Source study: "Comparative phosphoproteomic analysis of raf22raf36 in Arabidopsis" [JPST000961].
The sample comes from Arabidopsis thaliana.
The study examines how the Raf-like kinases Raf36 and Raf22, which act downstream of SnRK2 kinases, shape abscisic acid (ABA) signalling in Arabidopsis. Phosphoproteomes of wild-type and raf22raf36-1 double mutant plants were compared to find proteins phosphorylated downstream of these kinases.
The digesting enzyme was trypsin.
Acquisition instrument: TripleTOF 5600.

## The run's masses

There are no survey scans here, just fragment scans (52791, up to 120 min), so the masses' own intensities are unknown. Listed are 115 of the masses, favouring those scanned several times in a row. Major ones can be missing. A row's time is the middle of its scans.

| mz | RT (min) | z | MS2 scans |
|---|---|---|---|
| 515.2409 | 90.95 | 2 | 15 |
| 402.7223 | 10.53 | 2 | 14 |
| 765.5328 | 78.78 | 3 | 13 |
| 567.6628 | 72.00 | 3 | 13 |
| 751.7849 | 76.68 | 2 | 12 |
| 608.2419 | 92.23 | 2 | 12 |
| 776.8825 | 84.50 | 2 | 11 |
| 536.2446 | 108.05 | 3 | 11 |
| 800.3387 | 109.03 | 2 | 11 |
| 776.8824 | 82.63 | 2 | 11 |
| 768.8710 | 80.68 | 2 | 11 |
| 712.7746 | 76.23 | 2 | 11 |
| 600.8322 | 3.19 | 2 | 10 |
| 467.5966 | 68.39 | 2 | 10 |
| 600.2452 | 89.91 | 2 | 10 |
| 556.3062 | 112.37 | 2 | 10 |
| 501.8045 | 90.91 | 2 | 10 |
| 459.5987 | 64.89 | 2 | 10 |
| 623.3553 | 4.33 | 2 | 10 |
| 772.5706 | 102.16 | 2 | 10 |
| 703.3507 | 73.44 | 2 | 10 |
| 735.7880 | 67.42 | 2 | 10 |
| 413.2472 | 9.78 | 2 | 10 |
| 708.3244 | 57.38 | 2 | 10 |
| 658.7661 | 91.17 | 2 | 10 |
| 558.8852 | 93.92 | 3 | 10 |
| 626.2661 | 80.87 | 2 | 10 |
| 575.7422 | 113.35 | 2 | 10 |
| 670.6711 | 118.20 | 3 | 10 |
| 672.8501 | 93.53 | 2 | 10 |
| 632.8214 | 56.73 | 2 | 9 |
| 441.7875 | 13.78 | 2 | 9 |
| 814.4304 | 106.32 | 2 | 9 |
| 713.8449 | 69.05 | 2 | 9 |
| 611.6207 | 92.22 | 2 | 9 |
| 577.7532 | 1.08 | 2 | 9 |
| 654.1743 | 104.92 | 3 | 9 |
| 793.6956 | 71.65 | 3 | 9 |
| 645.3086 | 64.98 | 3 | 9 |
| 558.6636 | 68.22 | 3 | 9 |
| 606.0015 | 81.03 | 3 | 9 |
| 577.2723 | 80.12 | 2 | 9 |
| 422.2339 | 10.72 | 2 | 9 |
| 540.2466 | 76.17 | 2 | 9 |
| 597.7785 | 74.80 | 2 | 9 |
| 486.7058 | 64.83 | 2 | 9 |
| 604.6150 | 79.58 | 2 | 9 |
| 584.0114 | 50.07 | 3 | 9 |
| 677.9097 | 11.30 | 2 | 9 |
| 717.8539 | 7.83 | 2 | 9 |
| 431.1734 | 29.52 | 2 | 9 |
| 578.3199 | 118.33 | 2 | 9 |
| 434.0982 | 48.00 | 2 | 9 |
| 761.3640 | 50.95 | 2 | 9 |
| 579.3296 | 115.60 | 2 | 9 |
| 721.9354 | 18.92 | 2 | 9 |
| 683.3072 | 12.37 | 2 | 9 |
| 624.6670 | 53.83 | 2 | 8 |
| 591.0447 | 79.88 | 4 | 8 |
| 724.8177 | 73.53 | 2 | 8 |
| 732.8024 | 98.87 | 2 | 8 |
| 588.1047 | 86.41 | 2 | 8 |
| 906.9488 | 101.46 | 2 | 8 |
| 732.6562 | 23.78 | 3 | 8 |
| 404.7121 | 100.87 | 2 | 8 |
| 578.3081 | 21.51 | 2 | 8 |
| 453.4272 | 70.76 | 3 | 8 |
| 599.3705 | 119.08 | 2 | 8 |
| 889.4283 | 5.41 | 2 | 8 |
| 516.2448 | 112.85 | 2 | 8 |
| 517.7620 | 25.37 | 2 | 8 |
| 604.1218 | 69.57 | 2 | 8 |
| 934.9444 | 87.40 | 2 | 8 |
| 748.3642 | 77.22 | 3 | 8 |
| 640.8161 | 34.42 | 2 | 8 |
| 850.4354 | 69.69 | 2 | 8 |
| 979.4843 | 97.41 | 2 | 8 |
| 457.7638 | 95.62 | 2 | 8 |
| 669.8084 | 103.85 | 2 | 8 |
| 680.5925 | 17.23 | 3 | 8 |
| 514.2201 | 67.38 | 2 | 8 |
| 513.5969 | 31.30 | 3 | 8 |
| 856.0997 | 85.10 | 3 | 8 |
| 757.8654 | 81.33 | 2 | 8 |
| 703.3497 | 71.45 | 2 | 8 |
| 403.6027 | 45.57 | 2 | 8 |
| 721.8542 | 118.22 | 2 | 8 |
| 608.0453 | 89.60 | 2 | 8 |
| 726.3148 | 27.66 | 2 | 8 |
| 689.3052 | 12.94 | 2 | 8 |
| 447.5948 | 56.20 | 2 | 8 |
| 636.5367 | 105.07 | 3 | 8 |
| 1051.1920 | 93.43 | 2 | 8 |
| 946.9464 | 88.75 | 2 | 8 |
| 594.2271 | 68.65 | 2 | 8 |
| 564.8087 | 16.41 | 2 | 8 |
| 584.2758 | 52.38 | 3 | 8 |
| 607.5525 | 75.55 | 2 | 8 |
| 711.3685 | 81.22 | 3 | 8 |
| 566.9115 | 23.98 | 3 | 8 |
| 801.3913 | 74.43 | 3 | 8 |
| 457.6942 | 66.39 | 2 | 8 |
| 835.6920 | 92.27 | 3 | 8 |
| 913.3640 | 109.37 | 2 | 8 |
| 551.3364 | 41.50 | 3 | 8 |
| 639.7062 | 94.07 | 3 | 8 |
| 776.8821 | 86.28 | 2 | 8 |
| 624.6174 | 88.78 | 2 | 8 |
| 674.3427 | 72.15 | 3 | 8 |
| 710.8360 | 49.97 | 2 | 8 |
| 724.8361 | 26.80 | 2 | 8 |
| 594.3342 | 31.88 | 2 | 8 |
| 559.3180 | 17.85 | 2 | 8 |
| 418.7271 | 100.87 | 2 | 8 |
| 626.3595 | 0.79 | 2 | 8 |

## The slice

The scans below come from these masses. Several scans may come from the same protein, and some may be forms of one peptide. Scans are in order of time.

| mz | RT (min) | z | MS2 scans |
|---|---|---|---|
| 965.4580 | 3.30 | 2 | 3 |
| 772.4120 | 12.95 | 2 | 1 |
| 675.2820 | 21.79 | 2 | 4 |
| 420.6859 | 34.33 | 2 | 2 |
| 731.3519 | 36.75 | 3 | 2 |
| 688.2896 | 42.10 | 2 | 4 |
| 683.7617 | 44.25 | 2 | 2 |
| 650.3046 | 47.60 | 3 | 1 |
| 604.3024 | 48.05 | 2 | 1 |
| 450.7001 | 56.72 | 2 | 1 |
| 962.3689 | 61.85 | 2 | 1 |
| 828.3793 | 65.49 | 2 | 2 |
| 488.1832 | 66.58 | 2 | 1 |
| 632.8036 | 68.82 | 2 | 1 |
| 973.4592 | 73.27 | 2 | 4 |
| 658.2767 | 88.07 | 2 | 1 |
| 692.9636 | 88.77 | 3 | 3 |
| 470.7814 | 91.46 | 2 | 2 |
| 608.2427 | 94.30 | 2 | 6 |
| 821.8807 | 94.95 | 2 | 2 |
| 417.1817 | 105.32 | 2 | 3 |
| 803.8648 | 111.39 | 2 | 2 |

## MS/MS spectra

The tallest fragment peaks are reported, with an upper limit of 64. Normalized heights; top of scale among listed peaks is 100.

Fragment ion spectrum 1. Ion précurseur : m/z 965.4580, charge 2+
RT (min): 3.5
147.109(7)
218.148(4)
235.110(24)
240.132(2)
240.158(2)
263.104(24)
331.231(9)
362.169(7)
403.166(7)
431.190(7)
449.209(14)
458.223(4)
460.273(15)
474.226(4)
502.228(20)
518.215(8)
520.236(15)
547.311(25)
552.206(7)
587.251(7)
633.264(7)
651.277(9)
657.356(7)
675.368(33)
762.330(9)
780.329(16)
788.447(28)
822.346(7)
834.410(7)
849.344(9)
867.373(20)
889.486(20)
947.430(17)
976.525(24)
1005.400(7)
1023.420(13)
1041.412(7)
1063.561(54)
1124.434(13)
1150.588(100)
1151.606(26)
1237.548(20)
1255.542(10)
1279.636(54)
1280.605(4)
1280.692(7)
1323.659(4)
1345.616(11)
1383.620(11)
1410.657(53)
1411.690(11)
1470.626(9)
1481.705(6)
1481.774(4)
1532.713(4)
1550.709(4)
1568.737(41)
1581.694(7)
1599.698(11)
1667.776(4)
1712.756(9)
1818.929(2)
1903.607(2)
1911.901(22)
Peaks accounted for: y2 at 218.148; y3 at 331.231; y4 at 460.273; y5 at 547.311; y6 at 675.368; y7 at 788.447; y8 at 889.486; y9 at 976.525; y10 at 1063.561; y11 at 1150.588; y12 at 1279.636; y13 at 1410.657; y14 at 1481.705; y15 at 1568.737; y16 at 1667.776; y16(2+) at 834.410; b2 at 263.104; b3 at 362.169; b4 at 449.209; b5 at 520.236; b6 at 651.277; b7 at 780.329; b10 at 1041.412; b12 at 1255.542; b13 at 1383.620; b14 at 1470.626; b15 at 1599.698; b16 at 1712.756; y6-18 at 657.356; y15-18 at 1550.709; b4-18 at 431.190; b5-18 at 502.228; b6-18 at 633.264; b8-18 at 849.344; b10-18 at 1023.420; b11-18 at 1124.434; b12-18 at 1237.548; b15-18 at 1581.694; a2 at 235.110; int(IQSE) at 458.223
Peptide: DFVSAMESSSTIQSEIAK
Confidence: 0.99
From: Serine hydroxymethyltransferase 1, mitochondrial (SHM1, Q9SZJ5)

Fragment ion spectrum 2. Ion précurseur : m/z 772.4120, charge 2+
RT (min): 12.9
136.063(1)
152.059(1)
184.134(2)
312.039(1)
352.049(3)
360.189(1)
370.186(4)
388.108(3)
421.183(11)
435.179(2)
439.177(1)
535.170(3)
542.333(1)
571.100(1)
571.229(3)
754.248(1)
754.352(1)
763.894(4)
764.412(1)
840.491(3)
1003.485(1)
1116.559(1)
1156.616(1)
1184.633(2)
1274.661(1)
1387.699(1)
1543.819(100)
Peaks accounted for: y9 at 1003.485; y10 at 1116.559; y13 at 1387.699; b8 at 840.491; b11 at 1184.633; parent-17(2+) at 763.894; parent at 1543.819
Peptide: RLASIGLENTEANR
Confidence: 0.90
From: Fructose-bisphosphate aldolase 1, chloroplastic (FBA1, Q9SJU4)

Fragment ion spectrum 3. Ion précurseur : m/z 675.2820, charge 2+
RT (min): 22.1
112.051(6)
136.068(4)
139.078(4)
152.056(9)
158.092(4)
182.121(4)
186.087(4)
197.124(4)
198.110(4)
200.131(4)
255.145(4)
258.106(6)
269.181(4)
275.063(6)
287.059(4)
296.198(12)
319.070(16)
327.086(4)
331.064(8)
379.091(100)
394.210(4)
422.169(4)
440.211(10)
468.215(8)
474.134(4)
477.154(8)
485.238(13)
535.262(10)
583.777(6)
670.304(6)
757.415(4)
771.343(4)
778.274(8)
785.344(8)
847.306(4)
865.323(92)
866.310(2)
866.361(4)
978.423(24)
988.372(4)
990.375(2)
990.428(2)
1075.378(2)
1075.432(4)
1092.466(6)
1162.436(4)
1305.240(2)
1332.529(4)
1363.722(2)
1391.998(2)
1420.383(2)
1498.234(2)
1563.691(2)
Peaks accounted for: y4 at 535.262; y6 at 865.323; y7 at 978.423; y8 at 1092.466; b3 at 258.106; b5 at 485.238; y1-17 at 158.092; y6-18 at 847.306; y8-17 at 1075.432; b5-17 at 468.215
Peptide: GEANISY[Phospho]IC[Carbamidomethyl]SR
Confidence: 0.90
From: Shaggy-related protein kinase zeta (ASK6, Q39010) (or a close relative)

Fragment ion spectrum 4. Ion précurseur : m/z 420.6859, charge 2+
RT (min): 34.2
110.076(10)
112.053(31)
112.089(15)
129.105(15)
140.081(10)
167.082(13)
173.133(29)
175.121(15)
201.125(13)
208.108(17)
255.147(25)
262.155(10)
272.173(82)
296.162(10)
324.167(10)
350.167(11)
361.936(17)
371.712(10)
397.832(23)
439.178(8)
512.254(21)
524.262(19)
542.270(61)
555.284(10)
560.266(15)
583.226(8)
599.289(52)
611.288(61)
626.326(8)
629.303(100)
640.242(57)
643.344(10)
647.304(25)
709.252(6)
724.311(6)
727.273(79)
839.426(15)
Peaks accounted for: y1 at 175.121; y2 at 272.173; y3 at 439.178; y5 at 583.226; y6 at 640.242; y7 at 727.273; b2 at 201.125; y2-17 at 255.147; y6-98 at 542.270; y7-98 at 629.303; a2 at 173.133; imm R-17 at 112.089
Peptide: ISGGSS[Phospho]PR
Confidence: 0.95
From: RNA-binding (RRM/RBD/RNP motifs) family protein (At3g20890, F4IWB2)

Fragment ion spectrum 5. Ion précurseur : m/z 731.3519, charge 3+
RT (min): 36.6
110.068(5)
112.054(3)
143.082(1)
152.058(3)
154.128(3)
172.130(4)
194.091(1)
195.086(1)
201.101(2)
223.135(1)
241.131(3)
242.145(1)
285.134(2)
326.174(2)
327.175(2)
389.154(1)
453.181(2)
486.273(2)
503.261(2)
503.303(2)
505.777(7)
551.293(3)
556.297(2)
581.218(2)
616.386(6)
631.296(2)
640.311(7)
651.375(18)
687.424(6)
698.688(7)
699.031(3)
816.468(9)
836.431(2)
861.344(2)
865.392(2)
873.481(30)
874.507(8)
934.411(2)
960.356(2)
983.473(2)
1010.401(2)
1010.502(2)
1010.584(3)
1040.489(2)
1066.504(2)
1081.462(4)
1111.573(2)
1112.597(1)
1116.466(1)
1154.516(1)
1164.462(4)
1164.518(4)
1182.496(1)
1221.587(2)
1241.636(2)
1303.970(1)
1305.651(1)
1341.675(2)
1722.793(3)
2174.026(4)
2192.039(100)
Peaks accounted for: y4 at 503.303; y5 at 616.386; y6 at 687.424; y7 at 816.468; y8 at 873.481; y9(2+) at 505.777; y10 at 1111.573; y10(2+) at 556.297; y12 at 1341.675; b9 at 1081.462; b10 at 1182.496; y4-17 at 486.273; b2-17 at 241.131; b3-18 at 327.175; b6-98 at 640.311; b8-18 at 934.411; b9-98 at 983.473; b10-18 at 1164.518; b11-98 at 1221.587; a10 at 1154.516; parent-98(3+) at 698.688; parent at 2192.039; imm H at 110.068
Peptide: TRSS[Phospho]PELTETHGEALLQSR
Confidence: 0.55
Alternatives: TRS[Phospho]SPELTETHGEALLQSR, probability 0.40; T[Phospho]RSSPELTETHGEALLQSR, probability 0.05
Same sequence; the site is what is uncertain.
From: Uncharacterized protein F15G16.80 (F15G16.80, Q9M369)

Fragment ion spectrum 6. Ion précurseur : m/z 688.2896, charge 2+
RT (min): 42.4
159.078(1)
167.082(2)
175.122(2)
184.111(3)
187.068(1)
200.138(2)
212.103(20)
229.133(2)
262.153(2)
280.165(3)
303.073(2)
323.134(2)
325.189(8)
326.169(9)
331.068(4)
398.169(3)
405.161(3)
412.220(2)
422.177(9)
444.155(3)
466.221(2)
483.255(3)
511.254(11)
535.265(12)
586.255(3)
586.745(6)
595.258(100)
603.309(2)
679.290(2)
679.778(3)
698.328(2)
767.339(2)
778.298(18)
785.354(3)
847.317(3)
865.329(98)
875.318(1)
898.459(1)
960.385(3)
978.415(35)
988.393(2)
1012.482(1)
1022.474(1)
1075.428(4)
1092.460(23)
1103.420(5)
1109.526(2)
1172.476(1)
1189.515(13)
Peaks accounted for: y1 at 175.122; y2 at 262.153; y3 at 422.177; y4 at 535.265; y5 at 778.298; y6 at 865.329; y7 at 978.415; y8 at 1092.460; y9 at 1189.515; y9(2+) at 595.258; b2 at 187.068; b4 at 398.169; b5 at 511.254; y3-17 at 405.161; y6-18 at 847.317; y8-17 at 1075.428; y9-17 at 1172.476; y9-18(2+) at 586.255; y9-17(2+) at 586.745; a2 at 159.078; a5 at 483.255; parent-18(2+) at 679.290; parent-17(2+) at 679.778; int(PN) at 212.103; int(SY[Phospho]-28) at 303.073; int(PNI) at 325.189; int(SY[Phospho]) at 331.068; int(PNIS) at 412.220; int(ISY[Phospho]) at 444.155
Peptide: GEPNISY[Phospho]IC[Carbamidomethyl]SR
Confidence: 0.99
From: Shaggy-related protein kinase theta (ASK8, Q96287) (or a close relative)

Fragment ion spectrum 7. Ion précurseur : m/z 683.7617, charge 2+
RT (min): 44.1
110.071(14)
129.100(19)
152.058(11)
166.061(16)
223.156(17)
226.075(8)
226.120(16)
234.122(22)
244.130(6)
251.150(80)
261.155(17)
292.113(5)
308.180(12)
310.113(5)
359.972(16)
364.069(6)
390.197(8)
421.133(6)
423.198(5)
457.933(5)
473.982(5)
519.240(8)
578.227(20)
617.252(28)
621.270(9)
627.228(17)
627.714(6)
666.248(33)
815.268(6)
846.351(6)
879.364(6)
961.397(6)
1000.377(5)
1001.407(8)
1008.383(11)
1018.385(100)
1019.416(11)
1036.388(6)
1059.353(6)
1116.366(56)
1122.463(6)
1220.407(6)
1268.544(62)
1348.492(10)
Peaks accounted for: y2 at 261.155; y3 at 390.197; y4 at 519.240; y8 at 1059.353; y9 at 1116.366; b2 at 251.150; b4 at 423.198; b10 at 1220.407; y2-17 at 244.130; y7-98 at 846.351; y9-98 at 1018.385; y10-98(2+) at 578.227; b9-98 at 1008.383; a2 at 223.156; int(HGD) at 310.113; imm H at 110.071
Peptide: LHGDES[Phospho]EEENK
Confidence: 0.99
From: AT3g56990/F24I3_70 (EDA7, Q9M1J9)

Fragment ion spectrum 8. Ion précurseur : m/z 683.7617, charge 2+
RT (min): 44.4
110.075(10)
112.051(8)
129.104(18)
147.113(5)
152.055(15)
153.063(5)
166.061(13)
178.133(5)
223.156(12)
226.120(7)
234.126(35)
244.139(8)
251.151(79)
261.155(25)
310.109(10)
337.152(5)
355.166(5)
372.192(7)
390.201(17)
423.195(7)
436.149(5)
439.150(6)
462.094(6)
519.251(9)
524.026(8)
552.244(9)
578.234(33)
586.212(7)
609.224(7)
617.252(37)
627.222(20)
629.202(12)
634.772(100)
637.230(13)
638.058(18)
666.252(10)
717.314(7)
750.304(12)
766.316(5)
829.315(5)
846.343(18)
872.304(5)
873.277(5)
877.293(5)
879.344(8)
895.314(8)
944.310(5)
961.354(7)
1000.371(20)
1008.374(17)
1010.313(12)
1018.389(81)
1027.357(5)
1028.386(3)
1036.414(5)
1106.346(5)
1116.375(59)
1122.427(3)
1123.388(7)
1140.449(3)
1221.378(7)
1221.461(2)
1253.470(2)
Same precursor as scan 7 and at about the same time. Recurring here: that scan's b2, b4, y2, y3, y4 and y9.
Peaks accounted for: y1 at 147.113; y2 at 261.155; y3 at 390.201; y4 at 519.251; y7 at 944.310; y9 at 1116.375; y10(2+) at 627.222; b2 at 251.151; b4 at 423.195; b5 at 552.244; b9 at 1106.346; y1-18 at 129.104; y3-18 at 372.192; y6-98 at 717.314; y7-98 at 846.343; y9-98 at 1018.389; y10-98(2+) at 578.234; b7-98 at 750.304; b8-98 at 879.344; b9-98 at 1008.374; b10-98 at 1122.427; a2 at 223.156; parent-98(2+) at 634.772
Peptide: LHGDES[Phospho]EEENK
Confidence: 0.99
From: AT3g56990/F24I3_70 (EDA7, Q9M1J9)

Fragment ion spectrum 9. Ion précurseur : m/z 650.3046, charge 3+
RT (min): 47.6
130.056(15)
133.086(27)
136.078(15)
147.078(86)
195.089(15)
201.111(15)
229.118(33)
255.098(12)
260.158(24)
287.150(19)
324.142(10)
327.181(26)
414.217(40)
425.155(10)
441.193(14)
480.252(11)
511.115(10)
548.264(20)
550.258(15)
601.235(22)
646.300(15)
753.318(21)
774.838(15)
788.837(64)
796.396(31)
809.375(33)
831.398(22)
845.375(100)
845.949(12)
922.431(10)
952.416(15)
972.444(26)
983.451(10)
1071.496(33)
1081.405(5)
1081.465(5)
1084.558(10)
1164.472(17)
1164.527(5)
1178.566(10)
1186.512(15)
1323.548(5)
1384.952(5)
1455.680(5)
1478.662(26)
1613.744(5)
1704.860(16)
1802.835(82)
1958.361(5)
Peaks accounted for: y1 at 147.078; y2 at 260.158; b3 at 425.155; b8 at 952.416; b9 at 1081.465; b13(2+) at 753.318; b14(2+) at 788.837; b15(2+) at 845.375; b16 at 1802.835; b3-98 at 327.181; b15-98(2+) at 796.396; b16-98 at 1704.860; int(HG) at 195.089
Peptide: TRS[Phospho]SPELTETHGEALLQ
Confidence: 0.50
Alternatives: T[Phospho]RSSPELTETHGEALLQ, probability 0.35; TRSS[Phospho]PELTETHGEALLQ, probability 0.15
Same sequence; the site is what is uncertain.
From: Uncharacterized protein F15G16.80 (F15G16.80, Q9M369)

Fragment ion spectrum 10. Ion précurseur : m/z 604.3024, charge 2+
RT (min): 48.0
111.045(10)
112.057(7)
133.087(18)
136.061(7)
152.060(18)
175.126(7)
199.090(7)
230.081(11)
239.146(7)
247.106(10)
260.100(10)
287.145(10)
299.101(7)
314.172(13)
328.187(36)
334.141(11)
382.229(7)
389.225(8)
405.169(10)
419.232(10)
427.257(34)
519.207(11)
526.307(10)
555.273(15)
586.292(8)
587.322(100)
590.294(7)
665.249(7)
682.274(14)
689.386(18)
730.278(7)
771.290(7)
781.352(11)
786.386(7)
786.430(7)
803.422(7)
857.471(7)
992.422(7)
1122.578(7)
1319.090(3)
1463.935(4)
Peaks accounted for: y2 at 247.106; y3 at 334.141; y4 at 405.169; y5 at 519.207; y6 at 682.274; y7 at 781.352; b3 at 328.187; b4 at 427.257; b6 at 689.386; b7 at 803.422; y2-17 at 230.081; y6-17 at 665.249; int(DVV) at 314.172
Peptide: VLDVVYNASNN
Confidence: 0.99
From: Small ribosomal subunit protein eS8z (RPS8A, Q93VG5)

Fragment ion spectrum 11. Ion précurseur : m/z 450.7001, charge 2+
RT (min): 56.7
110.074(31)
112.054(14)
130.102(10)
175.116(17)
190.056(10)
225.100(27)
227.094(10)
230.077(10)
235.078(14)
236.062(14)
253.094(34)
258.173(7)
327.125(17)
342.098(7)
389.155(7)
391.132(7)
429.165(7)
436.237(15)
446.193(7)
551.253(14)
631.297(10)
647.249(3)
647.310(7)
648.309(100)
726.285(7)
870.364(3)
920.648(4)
Peaks accounted for: y1 at 175.116; y3 at 436.237; y4 at 551.253; y5 at 648.309; b2 at 253.094; b6 at 726.285; b2-18 at 235.078; a2 at 225.100; int(DN) at 230.077
Peptide: DHPDNFR
Confidence: 0.95
From: Ferredoxin--NADP reductase, root isozyme 2, chloroplastic (RFNR2, Q9S9P8)

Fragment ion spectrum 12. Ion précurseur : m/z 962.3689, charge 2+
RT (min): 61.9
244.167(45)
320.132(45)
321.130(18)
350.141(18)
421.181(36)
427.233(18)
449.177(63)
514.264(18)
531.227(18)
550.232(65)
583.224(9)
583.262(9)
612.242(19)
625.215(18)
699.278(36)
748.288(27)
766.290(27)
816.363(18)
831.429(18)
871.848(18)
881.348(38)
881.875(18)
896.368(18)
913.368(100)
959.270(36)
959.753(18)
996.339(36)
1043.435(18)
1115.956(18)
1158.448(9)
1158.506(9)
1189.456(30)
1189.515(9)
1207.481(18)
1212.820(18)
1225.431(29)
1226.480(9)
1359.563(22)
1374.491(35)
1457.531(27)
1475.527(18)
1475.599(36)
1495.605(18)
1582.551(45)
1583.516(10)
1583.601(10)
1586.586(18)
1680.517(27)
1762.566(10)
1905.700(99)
Peaks accounted for: y2 at 244.167; y5 at 612.242; y6 at 699.278; y10 at 1158.448; y12 at 1374.491; y13 at 1475.527; b3 at 320.132; b4 at 449.177; b5 at 550.232; b7 at 766.290; b9 at 996.339; y4-98 at 427.233; y5-98 at 514.264; y11-98 at 1189.515; y13-18 at 1457.531; y14-18 at 1586.586; b7-18 at 748.288; a4 at 421.181; parent-98(2+) at 913.368
Peptide: [Gln->pyro-Glu]-QAHETSEDDTQSSNS[Phospho]PK
Confidence: 0.98
From: Protein WVD2-like 5 (WDL5, Q94C48)

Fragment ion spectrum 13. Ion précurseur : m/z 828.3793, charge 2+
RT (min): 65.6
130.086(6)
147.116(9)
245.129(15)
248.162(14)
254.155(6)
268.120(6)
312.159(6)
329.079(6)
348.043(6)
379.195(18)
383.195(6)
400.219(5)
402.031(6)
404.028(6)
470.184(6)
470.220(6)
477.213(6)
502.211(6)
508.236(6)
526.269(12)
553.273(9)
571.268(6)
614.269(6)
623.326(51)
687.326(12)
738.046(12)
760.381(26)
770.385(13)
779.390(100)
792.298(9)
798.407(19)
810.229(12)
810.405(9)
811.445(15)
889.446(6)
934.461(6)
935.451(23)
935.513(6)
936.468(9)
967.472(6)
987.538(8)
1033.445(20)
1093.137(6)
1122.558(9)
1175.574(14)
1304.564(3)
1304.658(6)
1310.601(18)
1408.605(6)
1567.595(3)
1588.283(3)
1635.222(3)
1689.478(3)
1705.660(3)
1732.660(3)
Peaks accounted for: y2 at 248.162; y3 at 379.195; y4 at 526.269; y5 at 623.326; y6 at 760.381; y10 at 1175.574; b9 at 1033.445; b12 at 1408.605; y1-17 at 130.086; y12-98(2+) at 687.326; b3-98 at 254.155; b4-98 at 383.195; b5-98 at 470.220; b6-98 at 571.268; b8-98 at 798.407; b9-98 at 935.451; b12-98 at 1310.601; parent-98(2+) at 779.390; int(PF) at 245.129
Peptide: ALS[Phospho]ESTNLHPFMTK
Confidence: 0.85
Alternatives: ALSES[Phospho]TNLHPFMTK, probability 0.10
Same sequence; the site is what is uncertain.
From: Phototropin-1 (PHOT1, O48963)

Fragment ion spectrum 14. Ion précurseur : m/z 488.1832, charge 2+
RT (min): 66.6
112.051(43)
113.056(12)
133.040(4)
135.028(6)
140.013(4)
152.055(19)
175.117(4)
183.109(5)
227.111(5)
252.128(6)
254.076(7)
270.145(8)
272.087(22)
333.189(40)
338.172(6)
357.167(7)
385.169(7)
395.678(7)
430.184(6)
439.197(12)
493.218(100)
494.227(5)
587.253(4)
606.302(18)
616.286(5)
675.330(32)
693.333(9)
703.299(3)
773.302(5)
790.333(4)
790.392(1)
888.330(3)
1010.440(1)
Peaks accounted for: y1 at 175.117; y3 at 333.189; y4 at 493.218; y5 at 606.302; y6 at 773.302; y7 at 888.330; y6-98 at 675.330; y7-98(2+) at 395.678; b3-98 at 272.087; b4-98 at 385.169; parent-98(2+) at 439.197
Peptide: SDS[Phospho]IC[Carbamidomethyl]ASR
Confidence: 0.98
From: Mitogen-activated protein kinase 17 (MPK17, Q84M93)

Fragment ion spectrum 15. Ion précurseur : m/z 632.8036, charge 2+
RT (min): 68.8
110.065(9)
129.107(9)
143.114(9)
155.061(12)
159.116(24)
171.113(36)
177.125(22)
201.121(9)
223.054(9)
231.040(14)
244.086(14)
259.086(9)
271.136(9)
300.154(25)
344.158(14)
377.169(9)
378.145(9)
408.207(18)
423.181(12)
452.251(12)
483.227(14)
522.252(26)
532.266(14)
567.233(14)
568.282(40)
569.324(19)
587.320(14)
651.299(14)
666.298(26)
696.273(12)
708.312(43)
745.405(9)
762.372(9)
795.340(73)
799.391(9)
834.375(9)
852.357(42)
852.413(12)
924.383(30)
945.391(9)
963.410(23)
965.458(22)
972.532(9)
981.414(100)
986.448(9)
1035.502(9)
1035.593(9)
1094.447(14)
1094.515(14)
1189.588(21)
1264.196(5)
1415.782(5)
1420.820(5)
Peaks accounted for: y3 at 696.273; y4 at 795.340; y5 at 924.383; y6 at 981.414; b2 at 171.113; b6 at 569.324; b5-18 at 452.251; a2 at 143.114; int(IGE) at 300.154
Peptide: GLIGEVIC[Glutathione]R
Confidence: 0.85
From: Nucleoside diphosphate kinase 1 (NDK1, P39207)

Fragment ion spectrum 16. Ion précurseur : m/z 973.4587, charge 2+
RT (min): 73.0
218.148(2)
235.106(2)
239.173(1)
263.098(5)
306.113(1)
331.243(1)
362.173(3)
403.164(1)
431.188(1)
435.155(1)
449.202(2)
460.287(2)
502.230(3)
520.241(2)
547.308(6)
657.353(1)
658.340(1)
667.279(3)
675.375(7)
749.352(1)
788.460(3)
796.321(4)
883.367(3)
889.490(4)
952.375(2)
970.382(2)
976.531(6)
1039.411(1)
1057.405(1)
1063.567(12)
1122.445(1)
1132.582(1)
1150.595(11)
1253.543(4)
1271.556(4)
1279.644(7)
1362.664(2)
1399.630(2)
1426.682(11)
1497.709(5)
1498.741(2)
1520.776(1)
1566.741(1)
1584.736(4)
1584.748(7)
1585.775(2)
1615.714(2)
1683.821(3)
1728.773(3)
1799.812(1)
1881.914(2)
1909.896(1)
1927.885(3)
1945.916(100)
Relative to scan 1, this peptide measures about 16.00 Da heavier. Shared peaks include that scan's y5, y6, y7, y8, y9, y10, y11 and y12. Moved by the same mass: scan 1's b6 to 667.279, b7 to 796.321, b10 to 1057.405, b12 to 1271.556, b13 to 1399.630.
Peaks accounted for: y2 at 218.148; y5 at 547.308; y6 at 675.375; y7 at 788.460; y8 at 889.490; y9 at 976.531; y10 at 1063.567; y11 at 1150.595; y12 at 1279.644; y13 at 1426.682; y14 at 1497.709; y14(2+) at 749.352; y15 at 1584.736; y16 at 1683.821; b2 at 263.098; b3 at 362.173; b4 at 449.202; b5 at 520.241; b6 at 667.279; b7 at 796.321; b8 at 883.367; b9 at 970.382; b10 at 1057.405; b12 at 1271.556; b13 at 1399.630; b16 at 1728.773; b17 at 1799.812; y6-18 at 657.353; y6-17 at 658.340; y11-18 at 1132.582; y15-18 at 1566.741; b4-18 at 431.188; b5-18 at 502.230; b9-18 at 952.375; b10-18 at 1039.411; b12-18 at 1253.543; a2 at 235.106; parent at 1945.916; int(SAM[Oxidation]) at 306.113; int(SAM[Oxidation]E) at 435.155
Peptide: DFVSAM[Oxidation]ESSSTIQSEIAK
Confidence: 0.99
From: Serine hydroxymethyltransferase 1, mitochondrial (SHM1, Q9SZJ5)

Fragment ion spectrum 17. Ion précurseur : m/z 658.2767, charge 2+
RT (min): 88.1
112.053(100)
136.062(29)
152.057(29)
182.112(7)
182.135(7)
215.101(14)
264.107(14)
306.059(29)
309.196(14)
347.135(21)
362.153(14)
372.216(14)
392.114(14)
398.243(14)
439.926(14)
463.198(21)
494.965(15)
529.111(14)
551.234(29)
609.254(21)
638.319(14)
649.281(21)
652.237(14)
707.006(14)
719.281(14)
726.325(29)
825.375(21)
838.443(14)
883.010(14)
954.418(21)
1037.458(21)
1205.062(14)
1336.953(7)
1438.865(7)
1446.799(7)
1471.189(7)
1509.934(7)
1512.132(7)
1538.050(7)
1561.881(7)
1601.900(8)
Peaks accounted for: y7 at 825.375; y8 at 954.418; y9(2+) at 551.234; b2 at 215.101; b6 at 719.281; y4-98 at 398.243; y9-64 at 1037.458; parent-18(2+) at 649.281
Peptide: VDM[Oxidation]EVETAT[Phospho]PK
Confidence: 0.90
Alternatives: VDM[Oxidation]EVET[Phospho]ATPK, probability 0.10
Same sequence; the site is what is uncertain.
From: Protein EMBRYO DEFECTIVE 514 (EMB514, Q8L557)

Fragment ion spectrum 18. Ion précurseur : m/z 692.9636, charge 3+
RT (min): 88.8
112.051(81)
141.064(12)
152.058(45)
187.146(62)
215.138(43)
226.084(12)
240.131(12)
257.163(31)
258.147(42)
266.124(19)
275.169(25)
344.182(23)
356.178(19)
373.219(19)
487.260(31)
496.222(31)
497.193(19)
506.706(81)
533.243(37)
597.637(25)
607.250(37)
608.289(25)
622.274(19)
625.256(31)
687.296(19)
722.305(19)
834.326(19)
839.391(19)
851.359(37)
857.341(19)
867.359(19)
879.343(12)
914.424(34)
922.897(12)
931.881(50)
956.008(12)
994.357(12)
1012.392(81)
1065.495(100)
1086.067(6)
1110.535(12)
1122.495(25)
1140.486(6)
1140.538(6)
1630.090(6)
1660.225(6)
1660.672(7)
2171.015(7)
Peaks accounted for: y2 at 275.169; y4 at 487.260; y9 at 1012.392; y9(2+) at 506.706; y15(2+) at 867.359; y16(2+) at 931.881; b2 at 215.138; b3 at 344.182; b7 at 839.391; b9 at 1065.495; b9(2+) at 533.243; y2-18 at 257.163; y2-17 at 258.147; y9-98 at 914.424; y11-98 at 1140.538; a2 at 187.146; parent-17(3+) at 687.296; int(HQ) at 266.124
Peptide: TLETEHQPEPSSSS[Phospho]PDQK
Confidence: 0.40
Alternatives: TLETEHQPEPSS[Phospho]SSPDQK, probability 0.25; TLETEHQPEPSSS[Phospho]SPDQK, probability 0.20; TLETEHQPEPS[Phospho]SSSPDQK, probability 0.05
Same sequence; the site is what is uncertain.
From: GEM-like protein 5 (At5g13200, Q9LYV6)

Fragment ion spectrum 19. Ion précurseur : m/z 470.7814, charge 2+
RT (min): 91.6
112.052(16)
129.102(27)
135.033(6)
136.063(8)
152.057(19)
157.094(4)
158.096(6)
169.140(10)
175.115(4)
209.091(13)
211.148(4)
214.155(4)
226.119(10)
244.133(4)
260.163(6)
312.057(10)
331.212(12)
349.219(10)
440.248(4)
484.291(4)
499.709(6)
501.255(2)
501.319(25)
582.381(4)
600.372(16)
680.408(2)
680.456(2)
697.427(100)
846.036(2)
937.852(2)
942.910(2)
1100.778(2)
Peaks accounted for: y1 at 175.115; y3 at 331.212; y5 at 501.319; y6 at 600.372; y7 at 697.427; y7(2+) at 349.219; b2 at 244.133; b4 at 440.248; y5-17 at 484.291; y7-17 at 680.408; b2-18 at 226.119
Peptide: DKPVGLGVR
Confidence: 0.99
From: Peroxiredoxin-2E, chloroplastic (PRXIIE, Q949U7)

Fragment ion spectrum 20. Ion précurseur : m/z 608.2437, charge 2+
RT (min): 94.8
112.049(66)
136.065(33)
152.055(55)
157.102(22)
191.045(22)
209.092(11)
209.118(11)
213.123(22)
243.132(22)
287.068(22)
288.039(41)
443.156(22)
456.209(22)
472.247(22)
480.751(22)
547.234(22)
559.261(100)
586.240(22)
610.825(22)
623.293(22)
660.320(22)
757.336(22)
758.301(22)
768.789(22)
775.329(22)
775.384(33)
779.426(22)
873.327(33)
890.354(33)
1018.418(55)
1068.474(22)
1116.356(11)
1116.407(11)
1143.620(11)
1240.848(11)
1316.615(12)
Peaks accounted for: y3 at 443.156; y6 at 758.301; y7 at 873.327; y10 at 1116.407; y5-98 at 547.234; y6-98 at 660.320; y10-98 at 1018.418; parent-98(2+) at 559.261
Peptide: VGADDLSDS[Phospho]EK
Confidence: 0.90
Alternatives: VGADDLS[Phospho]DSEK, probability 0.05
Same sequence; the site is what is uncertain.
From: Translocase of chloroplast 159, chloroplastic (TOC159, O81283)

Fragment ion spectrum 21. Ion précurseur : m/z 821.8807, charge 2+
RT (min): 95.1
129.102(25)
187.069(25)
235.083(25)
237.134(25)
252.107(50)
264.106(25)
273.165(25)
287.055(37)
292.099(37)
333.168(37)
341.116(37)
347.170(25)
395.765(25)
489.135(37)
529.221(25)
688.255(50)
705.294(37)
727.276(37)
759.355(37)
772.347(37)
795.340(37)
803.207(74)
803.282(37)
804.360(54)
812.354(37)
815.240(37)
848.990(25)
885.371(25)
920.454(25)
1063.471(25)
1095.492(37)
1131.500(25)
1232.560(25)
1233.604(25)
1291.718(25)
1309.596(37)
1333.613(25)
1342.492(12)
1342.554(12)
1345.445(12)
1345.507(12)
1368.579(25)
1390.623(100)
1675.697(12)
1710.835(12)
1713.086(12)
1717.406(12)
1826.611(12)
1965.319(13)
Peaks accounted for: y3 at 333.168; y10 at 1232.560; y11 at 1333.613; y12 at 1390.623; b2 at 252.107; b6 at 688.255; b9 at 1095.492; b11 at 1309.596; y1-18 at 129.102; b2-17 at 235.083; b3-17 at 292.099; parent-18(2+) at 812.354
Peptide: NHGTYDFIFVDADK at M+1
Confidence: 0.90
From: Caffeoyl-CoA O-methyltransferase 1 (CCOAOMT1, O49499)

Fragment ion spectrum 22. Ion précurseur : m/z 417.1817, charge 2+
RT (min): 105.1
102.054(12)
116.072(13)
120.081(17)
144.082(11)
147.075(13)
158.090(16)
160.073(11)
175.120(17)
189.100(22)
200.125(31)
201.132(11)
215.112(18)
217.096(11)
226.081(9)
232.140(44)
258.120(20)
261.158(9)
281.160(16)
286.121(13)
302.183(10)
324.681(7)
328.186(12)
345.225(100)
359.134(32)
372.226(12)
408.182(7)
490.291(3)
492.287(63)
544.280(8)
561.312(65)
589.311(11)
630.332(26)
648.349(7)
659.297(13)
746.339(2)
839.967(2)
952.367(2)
Peaks accounted for: y1 at 175.120; y2 at 232.140; y3 at 345.225; y4 at 492.287; y5 at 659.297; y1-17 at 158.090; y2-17 at 215.112; y5-98 at 561.312; y5-98(2+) at 281.160; y6-98 at 648.349; y6-98(2+) at 324.681; a2 at 147.075; parent-18(2+) at 408.182; int(FI) at 261.158; imm F at 120.081
Peptide: SSS[Phospho]FIGR
Confidence: 0.45
Alternatives: SSS[Phospho]FLGR, probability 0.45
Mass alone cannot separate the I and L versions.
From: ARF guanine-nucleotide exchange factor GNL1 (GNL1, Q9FLY5)

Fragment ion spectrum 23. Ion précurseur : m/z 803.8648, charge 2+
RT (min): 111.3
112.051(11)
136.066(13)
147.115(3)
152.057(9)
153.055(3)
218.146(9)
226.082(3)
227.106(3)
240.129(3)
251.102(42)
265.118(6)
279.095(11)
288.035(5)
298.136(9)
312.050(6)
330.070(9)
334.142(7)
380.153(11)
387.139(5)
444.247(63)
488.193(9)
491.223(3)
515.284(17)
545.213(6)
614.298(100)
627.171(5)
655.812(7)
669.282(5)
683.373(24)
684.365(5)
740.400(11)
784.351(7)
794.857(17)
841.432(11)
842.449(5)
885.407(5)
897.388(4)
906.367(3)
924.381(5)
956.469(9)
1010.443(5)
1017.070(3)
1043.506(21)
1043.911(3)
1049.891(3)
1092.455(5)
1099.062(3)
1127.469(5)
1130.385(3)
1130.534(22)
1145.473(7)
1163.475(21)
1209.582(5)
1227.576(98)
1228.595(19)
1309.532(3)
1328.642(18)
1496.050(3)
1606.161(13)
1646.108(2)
Peaks accounted for: y1 at 147.115; y2 at 218.146; y4 at 444.247; y5 at 515.284; y7 at 683.373; y8 at 740.400; y9 at 841.432; y10 at 956.469; y11 at 1043.506; y12 at 1130.534; y13 at 1227.576; y13(2+) at 614.298; y14 at 1328.642; b2 at 279.095; b3 at 380.153; b11 at 1092.455; b12 at 1163.475; y13-18 at 1209.582; y14-18(2+) at 655.812; b12-18 at 1145.473; a2 at 251.102; parent-18(2+) at 794.857; int(YT) at 265.118
Peptide: DYTPSSDTGPAAPEAK
Confidence: 0.99
From: Dihydrolipoyllysine-residue acetyltransferase component 2 of pyruvate dehydrogenase complex, mitochondrial (At3g13930, Q8RWN9)

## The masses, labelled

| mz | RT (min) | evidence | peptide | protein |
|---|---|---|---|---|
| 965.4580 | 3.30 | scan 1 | DFVSAMESSSTIQSEIAK | SHM1 |
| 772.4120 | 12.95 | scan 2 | RLASIGLENTEANR | FBA1 |
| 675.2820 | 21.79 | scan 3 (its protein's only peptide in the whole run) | GEANISY[Phospho]IC[Carbamidomethyl]SR | ASK6 (or a close relative) (rests on one peptide) |
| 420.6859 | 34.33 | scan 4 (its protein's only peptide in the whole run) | ISGGSS[Phospho]PR | RNA-binding (RRM/RBD/RNP motifs) family protein (F4IWB2) (rests on one peptide) |
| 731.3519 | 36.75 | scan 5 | TRSS[Phospho]PELTETHGEALLQSR (site uncertain) | F15G16.80 |
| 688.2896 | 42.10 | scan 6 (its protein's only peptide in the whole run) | GEPNISY[Phospho]IC[Carbamidomethyl]SR | ASK8 (or a close relative) (rests on one peptide) |
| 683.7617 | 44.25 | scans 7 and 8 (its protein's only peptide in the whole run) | LHGDES[Phospho]EEENK | EDA7 (rests on one peptide) |
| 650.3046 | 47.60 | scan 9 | TRS[Phospho]SPELTETHGEALLQ (site uncertain) | F15G16.80 |
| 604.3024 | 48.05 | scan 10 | VLDVVYNASNN | RPS8A |
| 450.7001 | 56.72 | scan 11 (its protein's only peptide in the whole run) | DHPDNFR | RFNR2 (rests on one peptide) |
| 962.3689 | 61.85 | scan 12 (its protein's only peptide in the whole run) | [Gln->pyro-Glu]-QAHETSEDDTQSSNS[Phospho]PK | WDL5 (rests on one peptide) |
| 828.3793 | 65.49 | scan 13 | ALS[Phospho]ESTNLHPFMTK (site uncertain) | PHOT1 |
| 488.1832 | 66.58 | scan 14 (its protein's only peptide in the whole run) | SDS[Phospho]IC[Carbamidomethyl]ASR | MPK17 (rests on one peptide) |
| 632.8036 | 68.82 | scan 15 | GLIGEVIC[Glutathione]R | NDK1 |
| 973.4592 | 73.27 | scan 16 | DFVSAM[Oxidation]ESSSTIQSEIAK | SHM1 |
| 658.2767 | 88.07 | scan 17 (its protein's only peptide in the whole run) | VDM[Oxidation]EVETAT[Phospho]PK (site uncertain) | EMB514 (rests on one peptide) |
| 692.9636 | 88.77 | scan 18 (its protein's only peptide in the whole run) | TLETEHQPEPSSSS[Phospho]PDQK (site uncertain) | At5g13200 (rests on one peptide) |
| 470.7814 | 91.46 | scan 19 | DKPVGLGVR | PRXIIE |
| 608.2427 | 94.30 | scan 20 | VGADDLSDS[Phospho]EK (site uncertain) | TOC159 |
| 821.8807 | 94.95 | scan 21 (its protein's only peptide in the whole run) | NHGTYDFIFVDADK at M+1 | CCOAOMT1 (rests on one peptide) |
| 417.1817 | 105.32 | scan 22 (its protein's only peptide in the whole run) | SSS[Phospho]FIGR (I or L uncertain) | GNL1 (rests on one peptide) |
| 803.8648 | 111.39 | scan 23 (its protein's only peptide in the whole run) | DYTPSSDTGPAAPEAK | At3g13930 (rests on one peptide) |

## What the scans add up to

- Scans 5 and 9: 2 peptides of Uncharacterized protein F15G16.80 (F15G16.80, Q9M369). These scans cover residues 496-514 of its 1388 residues.